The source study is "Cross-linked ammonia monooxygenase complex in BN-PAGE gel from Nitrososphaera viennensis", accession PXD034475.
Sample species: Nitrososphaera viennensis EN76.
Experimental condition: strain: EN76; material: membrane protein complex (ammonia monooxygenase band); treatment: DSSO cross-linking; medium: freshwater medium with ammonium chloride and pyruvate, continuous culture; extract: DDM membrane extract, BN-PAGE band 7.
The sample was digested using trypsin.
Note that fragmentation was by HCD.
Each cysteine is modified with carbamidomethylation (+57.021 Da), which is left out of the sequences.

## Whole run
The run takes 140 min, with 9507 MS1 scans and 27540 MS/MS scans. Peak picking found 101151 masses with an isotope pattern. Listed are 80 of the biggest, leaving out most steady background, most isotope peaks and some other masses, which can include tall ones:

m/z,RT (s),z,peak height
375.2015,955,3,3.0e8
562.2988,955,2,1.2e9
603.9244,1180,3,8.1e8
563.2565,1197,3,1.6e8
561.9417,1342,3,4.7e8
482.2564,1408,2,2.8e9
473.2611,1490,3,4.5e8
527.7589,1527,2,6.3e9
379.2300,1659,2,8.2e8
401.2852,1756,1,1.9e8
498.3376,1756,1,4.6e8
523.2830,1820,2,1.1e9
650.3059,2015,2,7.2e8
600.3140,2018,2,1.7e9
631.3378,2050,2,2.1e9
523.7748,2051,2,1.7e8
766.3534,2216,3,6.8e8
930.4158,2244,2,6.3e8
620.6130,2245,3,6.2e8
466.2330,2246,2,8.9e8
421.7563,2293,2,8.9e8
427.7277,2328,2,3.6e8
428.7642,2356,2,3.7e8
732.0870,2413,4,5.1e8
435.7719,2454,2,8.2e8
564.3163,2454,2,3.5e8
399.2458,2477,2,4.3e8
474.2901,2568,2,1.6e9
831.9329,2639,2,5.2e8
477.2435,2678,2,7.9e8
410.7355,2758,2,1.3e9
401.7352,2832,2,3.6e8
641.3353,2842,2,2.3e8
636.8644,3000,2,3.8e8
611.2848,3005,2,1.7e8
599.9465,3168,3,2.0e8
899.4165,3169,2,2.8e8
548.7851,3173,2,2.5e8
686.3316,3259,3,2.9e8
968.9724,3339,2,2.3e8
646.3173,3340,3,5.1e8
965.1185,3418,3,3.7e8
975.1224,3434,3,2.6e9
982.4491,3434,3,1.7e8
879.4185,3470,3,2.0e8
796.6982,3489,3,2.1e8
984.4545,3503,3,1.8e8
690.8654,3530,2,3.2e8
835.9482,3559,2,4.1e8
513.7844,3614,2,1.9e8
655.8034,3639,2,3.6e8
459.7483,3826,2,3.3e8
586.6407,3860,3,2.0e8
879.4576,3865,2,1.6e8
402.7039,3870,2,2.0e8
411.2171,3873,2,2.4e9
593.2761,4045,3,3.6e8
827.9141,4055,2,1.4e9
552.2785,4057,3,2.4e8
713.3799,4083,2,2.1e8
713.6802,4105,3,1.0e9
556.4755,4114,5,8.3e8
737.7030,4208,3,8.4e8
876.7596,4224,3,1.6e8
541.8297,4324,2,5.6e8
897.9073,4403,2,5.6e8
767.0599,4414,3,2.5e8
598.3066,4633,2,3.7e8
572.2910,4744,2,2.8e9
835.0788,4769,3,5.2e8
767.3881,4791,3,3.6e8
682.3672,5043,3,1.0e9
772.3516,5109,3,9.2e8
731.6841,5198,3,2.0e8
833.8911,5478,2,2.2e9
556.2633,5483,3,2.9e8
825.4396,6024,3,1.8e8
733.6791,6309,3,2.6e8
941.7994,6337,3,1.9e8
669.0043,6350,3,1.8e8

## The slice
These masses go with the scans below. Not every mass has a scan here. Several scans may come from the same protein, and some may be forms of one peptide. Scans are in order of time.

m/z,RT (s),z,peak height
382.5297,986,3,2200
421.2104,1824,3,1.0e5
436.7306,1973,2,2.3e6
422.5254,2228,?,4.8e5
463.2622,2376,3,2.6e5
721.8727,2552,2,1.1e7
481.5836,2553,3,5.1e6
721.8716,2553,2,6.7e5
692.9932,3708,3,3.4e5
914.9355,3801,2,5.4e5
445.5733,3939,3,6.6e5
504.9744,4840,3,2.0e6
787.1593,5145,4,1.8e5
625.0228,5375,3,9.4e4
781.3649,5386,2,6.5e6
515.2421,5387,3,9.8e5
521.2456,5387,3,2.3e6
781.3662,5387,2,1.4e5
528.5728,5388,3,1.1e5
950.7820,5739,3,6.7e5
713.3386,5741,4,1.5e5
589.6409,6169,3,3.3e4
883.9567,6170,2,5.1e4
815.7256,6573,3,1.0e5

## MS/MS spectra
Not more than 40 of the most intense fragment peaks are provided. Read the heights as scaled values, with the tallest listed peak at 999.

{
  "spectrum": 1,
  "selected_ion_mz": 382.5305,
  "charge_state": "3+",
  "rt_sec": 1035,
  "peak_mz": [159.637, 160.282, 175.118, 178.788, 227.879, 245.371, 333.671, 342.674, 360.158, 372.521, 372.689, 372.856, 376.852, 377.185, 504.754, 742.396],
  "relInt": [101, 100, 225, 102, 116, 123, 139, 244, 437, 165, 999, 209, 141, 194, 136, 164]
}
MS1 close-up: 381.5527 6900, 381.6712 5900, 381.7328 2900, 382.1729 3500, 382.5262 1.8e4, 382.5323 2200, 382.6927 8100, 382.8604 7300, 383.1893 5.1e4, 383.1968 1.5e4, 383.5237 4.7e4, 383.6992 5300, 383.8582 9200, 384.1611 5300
Peak annotations: no ion series assigned
Top candidate: not identified

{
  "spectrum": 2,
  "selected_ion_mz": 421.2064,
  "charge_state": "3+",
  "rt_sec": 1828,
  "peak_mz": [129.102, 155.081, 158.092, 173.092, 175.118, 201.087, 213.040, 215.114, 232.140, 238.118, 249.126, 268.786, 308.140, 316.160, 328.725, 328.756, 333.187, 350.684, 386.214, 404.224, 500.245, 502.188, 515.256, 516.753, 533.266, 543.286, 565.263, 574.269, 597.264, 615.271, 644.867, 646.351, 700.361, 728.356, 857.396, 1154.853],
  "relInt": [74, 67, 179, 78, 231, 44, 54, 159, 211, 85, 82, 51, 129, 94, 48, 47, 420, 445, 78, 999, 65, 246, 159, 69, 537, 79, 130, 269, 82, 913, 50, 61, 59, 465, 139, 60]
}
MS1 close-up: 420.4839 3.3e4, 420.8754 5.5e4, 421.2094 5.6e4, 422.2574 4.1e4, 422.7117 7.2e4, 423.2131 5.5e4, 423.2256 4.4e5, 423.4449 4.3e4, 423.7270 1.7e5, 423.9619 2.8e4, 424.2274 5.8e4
Peak annotations:
155.081  int AT-H2O
158.092  y1-NH3
173.092  int AT
175.118  y1
201.087  int EA
215.114  y2-NH3
232.140  y2
308.140  b5²⁺
316.160  y3-NH3
333.187  y3
386.214  y4-H2O
404.224  y4
500.245  b4
502.188  int DRDD
516.753  y9²⁺
533.266  y5
565.263  y10-H2O²⁺
574.269  y10²⁺
597.264  b5-H2O
615.271  b5
646.351  y6
700.361  a6
728.356  b6
857.396  b7
Top candidate: IDRDDLEATGR isolated at M+1 - 0.90
From: Putative digeranylgeranylglycerophospholipid reductase (NVIE_012510, A0A060HFV5)

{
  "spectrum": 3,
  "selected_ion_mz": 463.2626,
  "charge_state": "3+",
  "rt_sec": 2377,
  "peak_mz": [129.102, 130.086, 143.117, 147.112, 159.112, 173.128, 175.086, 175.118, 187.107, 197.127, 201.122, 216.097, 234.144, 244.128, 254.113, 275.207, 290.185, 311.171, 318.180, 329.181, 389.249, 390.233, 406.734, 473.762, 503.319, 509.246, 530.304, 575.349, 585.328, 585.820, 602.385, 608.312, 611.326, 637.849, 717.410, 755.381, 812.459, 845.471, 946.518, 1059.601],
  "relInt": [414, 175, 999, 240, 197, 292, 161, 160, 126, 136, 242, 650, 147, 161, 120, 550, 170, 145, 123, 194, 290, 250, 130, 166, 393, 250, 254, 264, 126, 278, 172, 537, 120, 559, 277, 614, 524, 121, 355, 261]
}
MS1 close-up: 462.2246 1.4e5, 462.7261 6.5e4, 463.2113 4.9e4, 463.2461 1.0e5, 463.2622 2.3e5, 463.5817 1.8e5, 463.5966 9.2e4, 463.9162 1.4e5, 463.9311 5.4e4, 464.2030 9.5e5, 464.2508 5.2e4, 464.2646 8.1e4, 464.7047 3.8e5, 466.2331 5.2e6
Peak annotations:
129.102  y1-H2O
130.086  y1-NH3
147.112  y1
173.128  a2
187.107  y3-NH3²⁺
201.122  b2
216.097  int SQ
244.128  int DK
275.207  y2
311.171  b3-H2O
329.181  b3
390.233  y3
473.762  y8²⁺
503.319  y4
530.304  y9²⁺
585.328  y10-H2O²⁺
585.820  y10-NH3²⁺
602.385  y5
637.849  y11²⁺
717.410  y6
845.471  y7
946.518  y8
1059.601  y9
Top candidate: LSQLTQDVIDKK - 0.99
From: Putative ABC uptake transporter, substrate-binding protein/surface lipoprotein (NVIE_015900, A0A060HRL8)

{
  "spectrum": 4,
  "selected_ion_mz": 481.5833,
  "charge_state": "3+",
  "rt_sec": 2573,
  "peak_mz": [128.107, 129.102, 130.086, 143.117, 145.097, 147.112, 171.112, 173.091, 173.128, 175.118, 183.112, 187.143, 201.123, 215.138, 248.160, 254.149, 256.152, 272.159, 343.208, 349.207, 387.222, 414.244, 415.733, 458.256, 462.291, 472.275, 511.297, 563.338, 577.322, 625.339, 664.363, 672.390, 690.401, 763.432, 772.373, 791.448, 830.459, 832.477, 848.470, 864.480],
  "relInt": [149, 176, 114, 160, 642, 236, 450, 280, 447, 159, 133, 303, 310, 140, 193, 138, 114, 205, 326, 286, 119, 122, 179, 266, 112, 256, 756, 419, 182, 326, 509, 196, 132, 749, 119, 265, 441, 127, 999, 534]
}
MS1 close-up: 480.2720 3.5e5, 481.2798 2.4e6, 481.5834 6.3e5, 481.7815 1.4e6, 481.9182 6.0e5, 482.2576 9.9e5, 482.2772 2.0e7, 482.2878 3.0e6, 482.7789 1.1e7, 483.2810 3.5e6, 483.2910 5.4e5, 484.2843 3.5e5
Peak annotations:
145.097  a2
173.091  b2
175.118  y1
256.152  y5²⁺
343.208  y3
414.244  y4
511.297  y5
625.339  y6
772.373  y7
Top candidate: TAGSAGLLM[Oxidation]NPAPAR - 0.99
From: Peptide/opine/nickel ABC uptake transporter, substrate-binding protein (NVIE_016160, A0A060HK31)

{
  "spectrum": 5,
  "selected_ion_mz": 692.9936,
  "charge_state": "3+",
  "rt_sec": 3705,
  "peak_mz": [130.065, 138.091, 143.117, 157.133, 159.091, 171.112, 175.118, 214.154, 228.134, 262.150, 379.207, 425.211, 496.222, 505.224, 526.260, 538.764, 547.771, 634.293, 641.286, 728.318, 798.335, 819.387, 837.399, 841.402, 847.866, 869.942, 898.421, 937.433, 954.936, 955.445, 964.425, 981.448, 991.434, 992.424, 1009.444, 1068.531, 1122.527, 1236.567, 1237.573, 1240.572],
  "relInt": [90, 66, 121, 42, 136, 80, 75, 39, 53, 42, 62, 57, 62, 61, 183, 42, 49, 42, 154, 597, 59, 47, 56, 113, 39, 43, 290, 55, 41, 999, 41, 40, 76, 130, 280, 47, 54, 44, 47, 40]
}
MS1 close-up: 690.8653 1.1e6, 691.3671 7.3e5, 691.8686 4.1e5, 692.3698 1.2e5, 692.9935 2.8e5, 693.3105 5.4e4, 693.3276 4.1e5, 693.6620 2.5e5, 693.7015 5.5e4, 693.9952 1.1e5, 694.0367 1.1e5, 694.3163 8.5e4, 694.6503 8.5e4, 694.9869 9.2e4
Peak annotations:
143.117  int GI-CO
159.091  Imm-W
171.112  int GI
175.118  y1
214.154  a2
228.134  int GIG
262.150  y2
379.207  b3
425.211  y3
496.222  b9-H2O²⁺
505.224  b9²⁺
526.260  y4
634.293  b6-NH3
641.286  y5
728.318  y6
819.387  b7-H2O
837.399  b7
841.402  y7
898.421  y8
937.433  y9-H2O
955.445  y9
981.448  a9
991.434  b9-H2O
992.424  b9-NH3
1009.444  b9
1068.531  y10
1122.527  b10
1236.567  b12
1237.573  b12+i
1240.572  y12
Top candidate: QIHQGSWN[Deamidated]GIGGLSDTYSR - 0.95
From: Peptide/opine/nickel ABC uptake transporter, substrate-binding protein (NVIE_016160, A0A060HK31)

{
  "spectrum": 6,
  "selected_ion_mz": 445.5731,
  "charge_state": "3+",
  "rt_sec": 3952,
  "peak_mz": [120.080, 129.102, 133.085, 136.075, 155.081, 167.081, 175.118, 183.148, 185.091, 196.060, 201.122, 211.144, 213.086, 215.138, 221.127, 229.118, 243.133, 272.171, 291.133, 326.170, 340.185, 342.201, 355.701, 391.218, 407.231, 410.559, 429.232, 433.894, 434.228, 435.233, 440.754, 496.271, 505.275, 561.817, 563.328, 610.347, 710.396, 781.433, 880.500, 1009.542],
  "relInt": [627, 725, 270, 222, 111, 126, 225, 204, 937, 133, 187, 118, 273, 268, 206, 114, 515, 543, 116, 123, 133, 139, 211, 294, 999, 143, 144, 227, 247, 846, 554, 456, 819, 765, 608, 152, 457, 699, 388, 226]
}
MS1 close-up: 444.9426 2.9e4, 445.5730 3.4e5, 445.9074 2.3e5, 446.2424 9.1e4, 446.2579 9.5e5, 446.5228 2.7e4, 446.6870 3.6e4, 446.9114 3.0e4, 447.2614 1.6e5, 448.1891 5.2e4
Peak annotations:
120.080  Imm-F
136.075  Imm-Y
175.118  y1
183.148  int PL-CO
185.091  a2
201.122  int EV-CO
211.144  int PL
213.086  b2
215.138  int LE-CO
229.118  int EV
243.133  int LE
272.171  y2
326.170  b3
340.185  int PLE
342.201  int LEV
355.701  y5²⁺
391.218  y6²⁺
407.231  y10³⁺
435.233  y3
440.754  y7²⁺
496.271  y8-H2O²⁺
505.275  y8²⁺
561.817  y9²⁺
563.328  y4
610.347  y10²⁺
710.396  y5
781.433  y6
880.500  y7
1009.542  y8
Top candidate: DPLEVAFKYPR - 0.99
From: Ammonia-monooxygenase subunit A (amoA, F4N9Y5)

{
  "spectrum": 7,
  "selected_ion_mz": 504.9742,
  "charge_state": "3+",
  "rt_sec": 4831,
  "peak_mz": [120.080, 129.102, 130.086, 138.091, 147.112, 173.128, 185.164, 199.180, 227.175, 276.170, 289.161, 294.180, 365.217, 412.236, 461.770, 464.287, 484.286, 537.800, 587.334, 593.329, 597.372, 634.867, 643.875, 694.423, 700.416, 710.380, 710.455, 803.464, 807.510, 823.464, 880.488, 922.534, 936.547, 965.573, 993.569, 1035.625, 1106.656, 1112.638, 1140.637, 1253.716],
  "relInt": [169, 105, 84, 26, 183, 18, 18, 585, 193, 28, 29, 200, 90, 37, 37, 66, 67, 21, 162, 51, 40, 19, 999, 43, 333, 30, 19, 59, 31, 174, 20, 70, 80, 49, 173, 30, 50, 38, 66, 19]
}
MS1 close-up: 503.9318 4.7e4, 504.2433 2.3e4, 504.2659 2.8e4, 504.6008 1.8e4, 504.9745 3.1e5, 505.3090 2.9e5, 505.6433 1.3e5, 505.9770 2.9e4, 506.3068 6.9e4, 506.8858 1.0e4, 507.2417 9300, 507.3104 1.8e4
Peak annotations:
120.080  Imm-F
129.102  y1-H2O
130.086  y1-NH3
147.112  y1
199.180  a2
227.175  b2
276.170  y2-H2O
294.180  y2
365.217  y3
464.287  y4
484.286  int LVRD
537.800  y9²⁺
587.334  y10²⁺
593.329  y5
634.867  y11-H2O²⁺
643.875  y11²⁺
700.416  y12²⁺
710.455  b6
803.464  y7
807.510  b7
Top candidate: LLLVRDPLEVAFK - 0.99
From: Ammonia-monooxygenase subunit A (amoA, F4N9Y5)

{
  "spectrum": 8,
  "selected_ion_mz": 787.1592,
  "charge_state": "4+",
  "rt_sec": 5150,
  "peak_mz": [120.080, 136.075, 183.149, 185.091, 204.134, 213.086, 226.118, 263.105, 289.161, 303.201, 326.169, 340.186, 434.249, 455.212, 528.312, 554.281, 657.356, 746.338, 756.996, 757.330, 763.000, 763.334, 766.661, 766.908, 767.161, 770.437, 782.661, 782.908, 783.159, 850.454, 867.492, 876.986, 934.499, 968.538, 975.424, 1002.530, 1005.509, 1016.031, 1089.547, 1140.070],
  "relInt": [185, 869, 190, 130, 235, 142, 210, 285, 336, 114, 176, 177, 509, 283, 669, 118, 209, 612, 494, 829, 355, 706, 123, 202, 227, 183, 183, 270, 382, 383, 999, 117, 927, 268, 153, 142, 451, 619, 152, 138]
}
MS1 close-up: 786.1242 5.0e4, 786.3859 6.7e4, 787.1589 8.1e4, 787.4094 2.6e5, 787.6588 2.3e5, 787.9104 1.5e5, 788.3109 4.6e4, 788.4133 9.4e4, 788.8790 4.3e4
Peak annotations: no ion series assigned
Top candidate: unassigned

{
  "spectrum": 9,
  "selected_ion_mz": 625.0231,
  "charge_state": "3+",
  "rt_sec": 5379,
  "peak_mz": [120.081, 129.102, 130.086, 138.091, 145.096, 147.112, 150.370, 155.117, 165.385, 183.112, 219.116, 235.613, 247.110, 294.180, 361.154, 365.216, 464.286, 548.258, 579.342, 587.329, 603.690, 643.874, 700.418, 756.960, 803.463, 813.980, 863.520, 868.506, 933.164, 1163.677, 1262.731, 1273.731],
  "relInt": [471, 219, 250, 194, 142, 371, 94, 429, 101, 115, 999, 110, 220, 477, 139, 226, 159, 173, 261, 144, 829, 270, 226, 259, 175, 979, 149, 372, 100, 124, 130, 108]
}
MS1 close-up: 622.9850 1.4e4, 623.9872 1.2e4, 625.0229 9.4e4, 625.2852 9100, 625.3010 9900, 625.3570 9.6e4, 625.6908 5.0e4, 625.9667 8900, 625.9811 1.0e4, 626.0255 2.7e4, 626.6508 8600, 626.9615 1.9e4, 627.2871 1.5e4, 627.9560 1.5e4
Against scan 7, this peptide measures about 360.15 Da heavier. The peaks in common include scan 7's y1, y2, y3, y4, y7 and y11²⁺.
Peak annotations:
120.081  Imm-F
129.102  y1-H2O
130.086  y1-NH3
147.112  y1
183.112  y3²⁺
219.116  a2
247.110  b2
294.180  y2
361.154  b3
365.216  y3
464.286  y4
603.690  precursor-CH4SO³⁺
643.874  y11²⁺
756.960  y13²⁺
803.463  y7
813.980  y14²⁺
863.520  y15²⁺
1262.731  b11-H2O
Top candidate: M[Oxidation]VNLLLVRDPLEVAFK - 0.99
From: Ammonia-monooxygenase subunit A (amoA, F4N9Y5)

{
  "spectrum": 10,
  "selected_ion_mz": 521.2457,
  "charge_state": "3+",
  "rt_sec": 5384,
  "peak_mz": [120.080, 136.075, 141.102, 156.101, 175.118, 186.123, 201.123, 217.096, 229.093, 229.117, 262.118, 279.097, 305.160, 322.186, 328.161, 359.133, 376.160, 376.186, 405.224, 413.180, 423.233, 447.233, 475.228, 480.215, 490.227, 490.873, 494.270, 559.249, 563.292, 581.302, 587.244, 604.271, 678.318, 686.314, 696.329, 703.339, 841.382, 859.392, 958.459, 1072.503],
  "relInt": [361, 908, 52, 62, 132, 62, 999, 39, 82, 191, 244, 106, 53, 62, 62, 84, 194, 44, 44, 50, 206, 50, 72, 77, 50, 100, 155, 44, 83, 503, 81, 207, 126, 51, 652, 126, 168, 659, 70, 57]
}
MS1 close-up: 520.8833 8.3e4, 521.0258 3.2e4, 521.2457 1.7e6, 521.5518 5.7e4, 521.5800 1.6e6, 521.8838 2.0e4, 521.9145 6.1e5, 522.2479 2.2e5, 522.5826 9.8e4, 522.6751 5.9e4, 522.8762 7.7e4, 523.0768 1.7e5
Peak annotations:
120.080  Imm-F
136.075  Imm-Y
175.118  y1
201.123  a2
229.093  int NN
229.117  b2
262.118  int FN
279.097  int YD
305.160  y2-NH3
322.186  y2
328.161  int NNV
376.160  int FNN
376.186  b3
405.224  y3-H2O
423.233  y3
475.228  int FNNV
490.227  b4
494.270  y4
563.292  y5-H2O
581.302  y5
587.244  b5-NH3
604.271  b5
678.318  y6-H2O
686.314  b6-NH3
696.329  y6
703.339  b6
841.382  y7-H2O
859.392  y7
958.459  y8
1072.503  y9
Top candidate: DIFNNVYDSATFR - 0.99
From: Peptide/opine/nickel ABC uptake transporter, substrate-binding protein (NVIE_016160, A0A060HK31)

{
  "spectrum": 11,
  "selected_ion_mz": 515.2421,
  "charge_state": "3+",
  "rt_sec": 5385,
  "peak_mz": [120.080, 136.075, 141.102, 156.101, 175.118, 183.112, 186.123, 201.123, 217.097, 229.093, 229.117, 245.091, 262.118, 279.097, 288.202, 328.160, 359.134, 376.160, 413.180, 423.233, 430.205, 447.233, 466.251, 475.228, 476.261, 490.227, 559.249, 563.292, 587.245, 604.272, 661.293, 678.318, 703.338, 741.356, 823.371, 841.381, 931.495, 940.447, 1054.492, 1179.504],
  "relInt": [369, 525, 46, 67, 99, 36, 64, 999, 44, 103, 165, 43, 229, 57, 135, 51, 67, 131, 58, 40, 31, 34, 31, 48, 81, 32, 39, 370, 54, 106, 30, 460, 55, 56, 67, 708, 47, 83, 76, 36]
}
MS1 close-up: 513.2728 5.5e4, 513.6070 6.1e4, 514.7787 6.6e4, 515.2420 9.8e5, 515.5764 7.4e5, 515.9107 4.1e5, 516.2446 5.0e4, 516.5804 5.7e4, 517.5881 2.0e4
Peak annotations:
120.080  Imm-F
136.075  Imm-Y
175.118  y1
201.123  a2
229.093  int NN
229.117  b2
262.118  int FN
279.097  int YD
328.160  int NNV
376.160  int FNN
423.233  y3
475.228  int FNNV
476.261  y4-H2O
490.227  b4
563.292  y5
587.245  b5-NH3
604.272  b5
661.293  y6-NH3
678.318  y6
703.338  b6
823.371  y7-H2O
841.381  y7
940.447  y8
1054.492  y9
Top candidate: DIFNNVYDS[Dehydrated]ATFR - 0.50; DIFNNVYDSAT[Dehydrated]FR - 0.30
From: Peptide/opine/nickel ABC uptake transporter, substrate-binding protein (NVIE_016160, A0A060HK31), if the peptide is right

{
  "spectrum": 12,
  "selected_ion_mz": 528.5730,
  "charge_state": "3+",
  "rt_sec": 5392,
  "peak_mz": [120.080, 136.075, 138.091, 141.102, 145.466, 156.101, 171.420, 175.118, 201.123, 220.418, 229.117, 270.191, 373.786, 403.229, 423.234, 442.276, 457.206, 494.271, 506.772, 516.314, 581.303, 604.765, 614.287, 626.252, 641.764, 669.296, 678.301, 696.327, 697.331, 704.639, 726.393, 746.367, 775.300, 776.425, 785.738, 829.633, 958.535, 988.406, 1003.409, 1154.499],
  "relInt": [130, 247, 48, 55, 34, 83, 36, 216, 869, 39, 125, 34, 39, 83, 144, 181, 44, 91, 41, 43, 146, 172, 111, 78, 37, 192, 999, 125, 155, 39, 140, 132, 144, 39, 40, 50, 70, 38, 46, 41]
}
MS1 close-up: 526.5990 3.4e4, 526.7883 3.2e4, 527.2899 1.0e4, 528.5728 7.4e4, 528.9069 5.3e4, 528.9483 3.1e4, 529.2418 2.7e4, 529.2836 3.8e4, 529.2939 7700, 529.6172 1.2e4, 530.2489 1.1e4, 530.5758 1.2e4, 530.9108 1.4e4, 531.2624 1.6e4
Peak annotations: no ion series assigned
Top candidate: not identified

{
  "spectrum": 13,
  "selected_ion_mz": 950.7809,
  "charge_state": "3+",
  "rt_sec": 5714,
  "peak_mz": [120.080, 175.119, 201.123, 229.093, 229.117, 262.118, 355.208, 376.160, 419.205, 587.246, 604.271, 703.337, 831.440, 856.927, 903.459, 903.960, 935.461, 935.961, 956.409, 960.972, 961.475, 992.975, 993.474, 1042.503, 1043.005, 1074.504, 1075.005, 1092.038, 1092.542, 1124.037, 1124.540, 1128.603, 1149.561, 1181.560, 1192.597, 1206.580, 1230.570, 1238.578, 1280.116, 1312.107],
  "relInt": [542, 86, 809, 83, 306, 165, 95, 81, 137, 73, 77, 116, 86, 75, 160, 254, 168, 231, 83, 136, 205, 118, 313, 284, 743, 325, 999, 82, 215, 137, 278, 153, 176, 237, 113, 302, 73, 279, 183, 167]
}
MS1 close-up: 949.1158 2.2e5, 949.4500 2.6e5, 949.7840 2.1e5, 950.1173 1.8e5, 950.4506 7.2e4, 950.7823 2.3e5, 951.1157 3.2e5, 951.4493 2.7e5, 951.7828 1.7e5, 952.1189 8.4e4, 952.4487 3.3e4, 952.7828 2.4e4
Relative to scan 10, the neutral mass is about 1288.61 Da heavier. The peaks in common include scan 10's b2, b5, b6 and y1.
Peak annotations:
120.080  Imm-F
175.119  y1
201.123  a2
229.117  b2
355.208  y3-CH4SO
376.160  int FNN
419.205  y3
587.246  b5-NH3
604.271  b5
703.337  b6
831.440  y7
903.459  y16-CH4SO²⁺
903.960  y16-CH4SO²⁺+i
935.461  y16²⁺
935.961  y16²⁺+i
960.972  y17-CH4SO²⁺
961.475  y17-CH4SO²⁺+i
992.975  y17²⁺
1042.503  y18-CH4SO²⁺
1074.504  y18²⁺
1092.038  y19-CH4SO²⁺
1124.037  y19²⁺
1124.540  y19²⁺+i
1128.603  y10-CH4SO
1192.597  y10
Top candidate: DIFNNVYDSATFRDPYTGEIIPM[Oxidation]R - 0.90
From: Peptide/opine/nickel ABC uptake transporter, substrate-binding protein (NVIE_016160, A0A060HK31)

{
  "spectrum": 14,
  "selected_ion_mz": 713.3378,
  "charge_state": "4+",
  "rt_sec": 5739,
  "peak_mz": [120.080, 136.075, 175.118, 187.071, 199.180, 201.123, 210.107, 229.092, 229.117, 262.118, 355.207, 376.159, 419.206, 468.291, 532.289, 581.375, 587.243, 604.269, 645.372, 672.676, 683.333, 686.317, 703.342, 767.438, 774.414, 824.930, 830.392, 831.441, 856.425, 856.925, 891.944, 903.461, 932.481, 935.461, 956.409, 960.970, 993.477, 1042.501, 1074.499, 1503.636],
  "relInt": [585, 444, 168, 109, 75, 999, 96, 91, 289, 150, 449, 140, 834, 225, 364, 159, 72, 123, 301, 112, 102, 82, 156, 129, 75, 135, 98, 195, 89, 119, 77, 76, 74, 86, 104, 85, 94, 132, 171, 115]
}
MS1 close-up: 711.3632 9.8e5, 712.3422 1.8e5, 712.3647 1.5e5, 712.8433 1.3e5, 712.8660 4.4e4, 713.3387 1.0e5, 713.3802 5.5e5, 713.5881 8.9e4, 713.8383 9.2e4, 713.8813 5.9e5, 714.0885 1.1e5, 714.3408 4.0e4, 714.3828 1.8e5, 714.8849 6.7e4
Same neutral mass as scan 13, at another charge and at about the same time. Shared peaks include scan 13's b2, b5, b6, y1, y3, y7, y16²⁺ and y18²⁺.
Peak annotations:
120.080  Imm-F
136.075  Imm-Y
175.118  y1
187.071  int GE
201.123  a2
210.107  y3²⁺
229.092  int NN
229.117  b2
262.118  int FN
355.207  y3-CH4SO
376.159  int FNN
419.206  y3
468.291  y4-CH4SO
532.289  y4
581.375  y5-CH4SO
587.243  b5-NH3
604.269  b5
645.372  y5
686.317  b6-NH3
703.342  b6
767.438  y7-CH4SO
774.414  y6
831.441  y7
856.425  y14²⁺
856.925  y14²⁺+i
891.944  y15²⁺
903.461  y16-CH4SO²⁺
932.481  y8
935.461  y16²⁺
1042.501  y18-CH4SO²⁺
1074.499  y18²⁺
Top candidate: DIFNNVYDSATFRDPYTGEIIPM[Oxidation]R - 0.99
From: Peptide/opine/nickel ABC uptake transporter, substrate-binding protein (NVIE_016160, A0A060HK31)

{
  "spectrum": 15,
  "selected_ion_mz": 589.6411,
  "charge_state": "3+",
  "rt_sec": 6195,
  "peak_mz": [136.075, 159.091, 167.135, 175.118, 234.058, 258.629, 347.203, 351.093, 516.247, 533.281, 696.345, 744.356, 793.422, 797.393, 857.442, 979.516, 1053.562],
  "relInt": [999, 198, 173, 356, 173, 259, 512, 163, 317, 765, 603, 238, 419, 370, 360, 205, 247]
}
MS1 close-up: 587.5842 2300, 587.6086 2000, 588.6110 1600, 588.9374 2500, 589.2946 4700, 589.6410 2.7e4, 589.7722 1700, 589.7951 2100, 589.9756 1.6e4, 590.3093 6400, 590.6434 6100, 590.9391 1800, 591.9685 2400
Peak annotations:
136.075  Imm-Y
159.091  Imm-W
175.118  y1
258.629  y4-NH3²⁺
347.203  y3
516.247  b5
533.281  y4
696.345  y5
797.393  y6
857.442  b8
1053.562  b10-H2O
Top candidate: IPSAM[Oxidation]LLDLTYWATR - 0.95
From: Ammonia-monooxygenase subunit A (amoA, F4N9Y5)

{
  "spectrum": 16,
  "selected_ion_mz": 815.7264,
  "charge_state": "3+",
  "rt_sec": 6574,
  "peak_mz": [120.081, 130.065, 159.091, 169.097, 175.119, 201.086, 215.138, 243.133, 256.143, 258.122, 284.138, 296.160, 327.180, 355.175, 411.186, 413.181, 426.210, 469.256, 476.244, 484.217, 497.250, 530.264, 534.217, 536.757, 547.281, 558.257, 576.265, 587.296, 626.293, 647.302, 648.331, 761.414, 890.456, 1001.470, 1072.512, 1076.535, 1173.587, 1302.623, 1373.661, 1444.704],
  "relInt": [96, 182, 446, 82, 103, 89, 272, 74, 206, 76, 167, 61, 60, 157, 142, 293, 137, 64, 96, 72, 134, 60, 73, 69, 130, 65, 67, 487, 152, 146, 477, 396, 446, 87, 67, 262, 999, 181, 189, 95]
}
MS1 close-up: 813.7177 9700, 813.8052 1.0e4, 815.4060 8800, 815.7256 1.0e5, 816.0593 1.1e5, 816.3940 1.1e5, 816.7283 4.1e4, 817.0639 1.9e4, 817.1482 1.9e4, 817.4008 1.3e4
Peak annotations:
120.081  Imm-F
159.091  Imm-W
169.097  int AP
175.119  y1
201.086  int AE
215.138  a2
243.133  b2
256.143  int PW-CO
258.122  int AW
284.138  int PW
296.160  b3-H2O
355.175  int PAW
411.186  b4-H2O
413.181  int EPW
426.210  int APAW
476.244  y4
484.217  int AEPW
497.250  int PAWAA
530.264  int WEIT
547.281  y5
558.257  b5-H2O
576.265  b5
587.296  y10²⁺
626.293  int PAWAAE
647.302  b6
648.331  y6
761.414  y7
890.456  y8
1001.470  b9
1072.512  b10
1076.535  y9
1173.587  y10
1302.623  y11
1373.661  y12
1444.704  y13
Top candidate: EIADFAPAWAAEPWEITAATER - 0.99
From: Peptide/opine/nickel ABC uptake transporter, substrate-binding protein (NVIE_016160, A0A060HK31)

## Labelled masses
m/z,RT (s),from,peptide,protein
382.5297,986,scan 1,unassigned,-
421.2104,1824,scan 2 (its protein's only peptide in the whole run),IDRDDLEATGR isolated at M+1,Putative digeranylgeranylglycerophospholipid reductase (A0A060HFV5) (rests on one peptide)
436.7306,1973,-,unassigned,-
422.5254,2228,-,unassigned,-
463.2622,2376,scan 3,LSQLTQDVIDKK,"Putative ABC uptake transporter, substrate-binding protein/surface lipoprotein (A0A060HRL8)"
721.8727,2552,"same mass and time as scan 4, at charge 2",TAGSAGLLM[Oxidation]NPAPAR,"Peptide/opine/nickel ABC uptake transporter, substrate-binding protein (A0A060HK31)"
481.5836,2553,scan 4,TAGSAGLLM[Oxidation]NPAPAR,"Peptide/opine/nickel ABC uptake transporter, substrate-binding protein (A0A060HK31)"
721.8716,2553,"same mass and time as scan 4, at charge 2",TAGSAGLLM[Oxidation]NPAPAR,"Peptide/opine/nickel ABC uptake transporter, substrate-binding protein (A0A060HK31)"
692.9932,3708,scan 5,QIHQGSWN[Deamidated]GIGGLSDTYSR,"Peptide/opine/nickel ABC uptake transporter, substrate-binding protein (A0A060HK31)"
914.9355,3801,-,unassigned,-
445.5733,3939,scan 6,DPLEVAFKYPR,amoA
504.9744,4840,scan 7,LLLVRDPLEVAFK,amoA
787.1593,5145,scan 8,unassigned,-
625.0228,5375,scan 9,M[Oxidation]VNLLLVRDPLEVAFK,amoA
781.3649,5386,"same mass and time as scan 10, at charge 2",DIFNNVYDSATFR,"Peptide/opine/nickel ABC uptake transporter, substrate-binding protein (A0A060HK31)"
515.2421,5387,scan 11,DIFNNVYDS[Dehydrated]ATFR (only a guess),"Peptide/opine/nickel ABC uptake transporter, substrate-binding protein (A0A060HK31), if the peptide is right"
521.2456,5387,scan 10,DIFNNVYDSATFR,"Peptide/opine/nickel ABC uptake transporter, substrate-binding protein (A0A060HK31)"
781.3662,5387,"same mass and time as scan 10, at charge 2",DIFNNVYDSATFR,"Peptide/opine/nickel ABC uptake transporter, substrate-binding protein (A0A060HK31)"
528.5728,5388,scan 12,unassigned,-
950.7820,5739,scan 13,DIFNNVYDSATFRDPYTGEIIPM[Oxidation]R,"Peptide/opine/nickel ABC uptake transporter, substrate-binding protein (A0A060HK31)"
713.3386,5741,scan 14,DIFNNVYDSATFRDPYTGEIIPM[Oxidation]R,"Peptide/opine/nickel ABC uptake transporter, substrate-binding protein (A0A060HK31)"
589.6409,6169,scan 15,IPSAM[Oxidation]LLDLTYWATR,amoA
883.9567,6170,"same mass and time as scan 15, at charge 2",IPSAM[Oxidation]LLDLTYWATR,amoA
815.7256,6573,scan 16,EIADFAPAWAAEPWEITAATER,"Peptide/opine/nickel ABC uptake transporter, substrate-binding protein (A0A060HK31)"

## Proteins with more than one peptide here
- Scans 4, 5, 10, 13, 14 and 16: 5 peptides of Peptide/opine/nickel ABC uptake transporter, substrate-binding protein (NVIE_016160, A0A060HK31). These scans cover residues 103-117, 404-446 and 570-591 of its 1045 residues. Scan 11 may belong here too.
- Scans 6, 7, 9 and 15: 4 peptides of Ammonia-monooxygenase subunit A (amoA, F4N9Y5). These scans cover residues 103-117 and 140-158 of its 216 residues.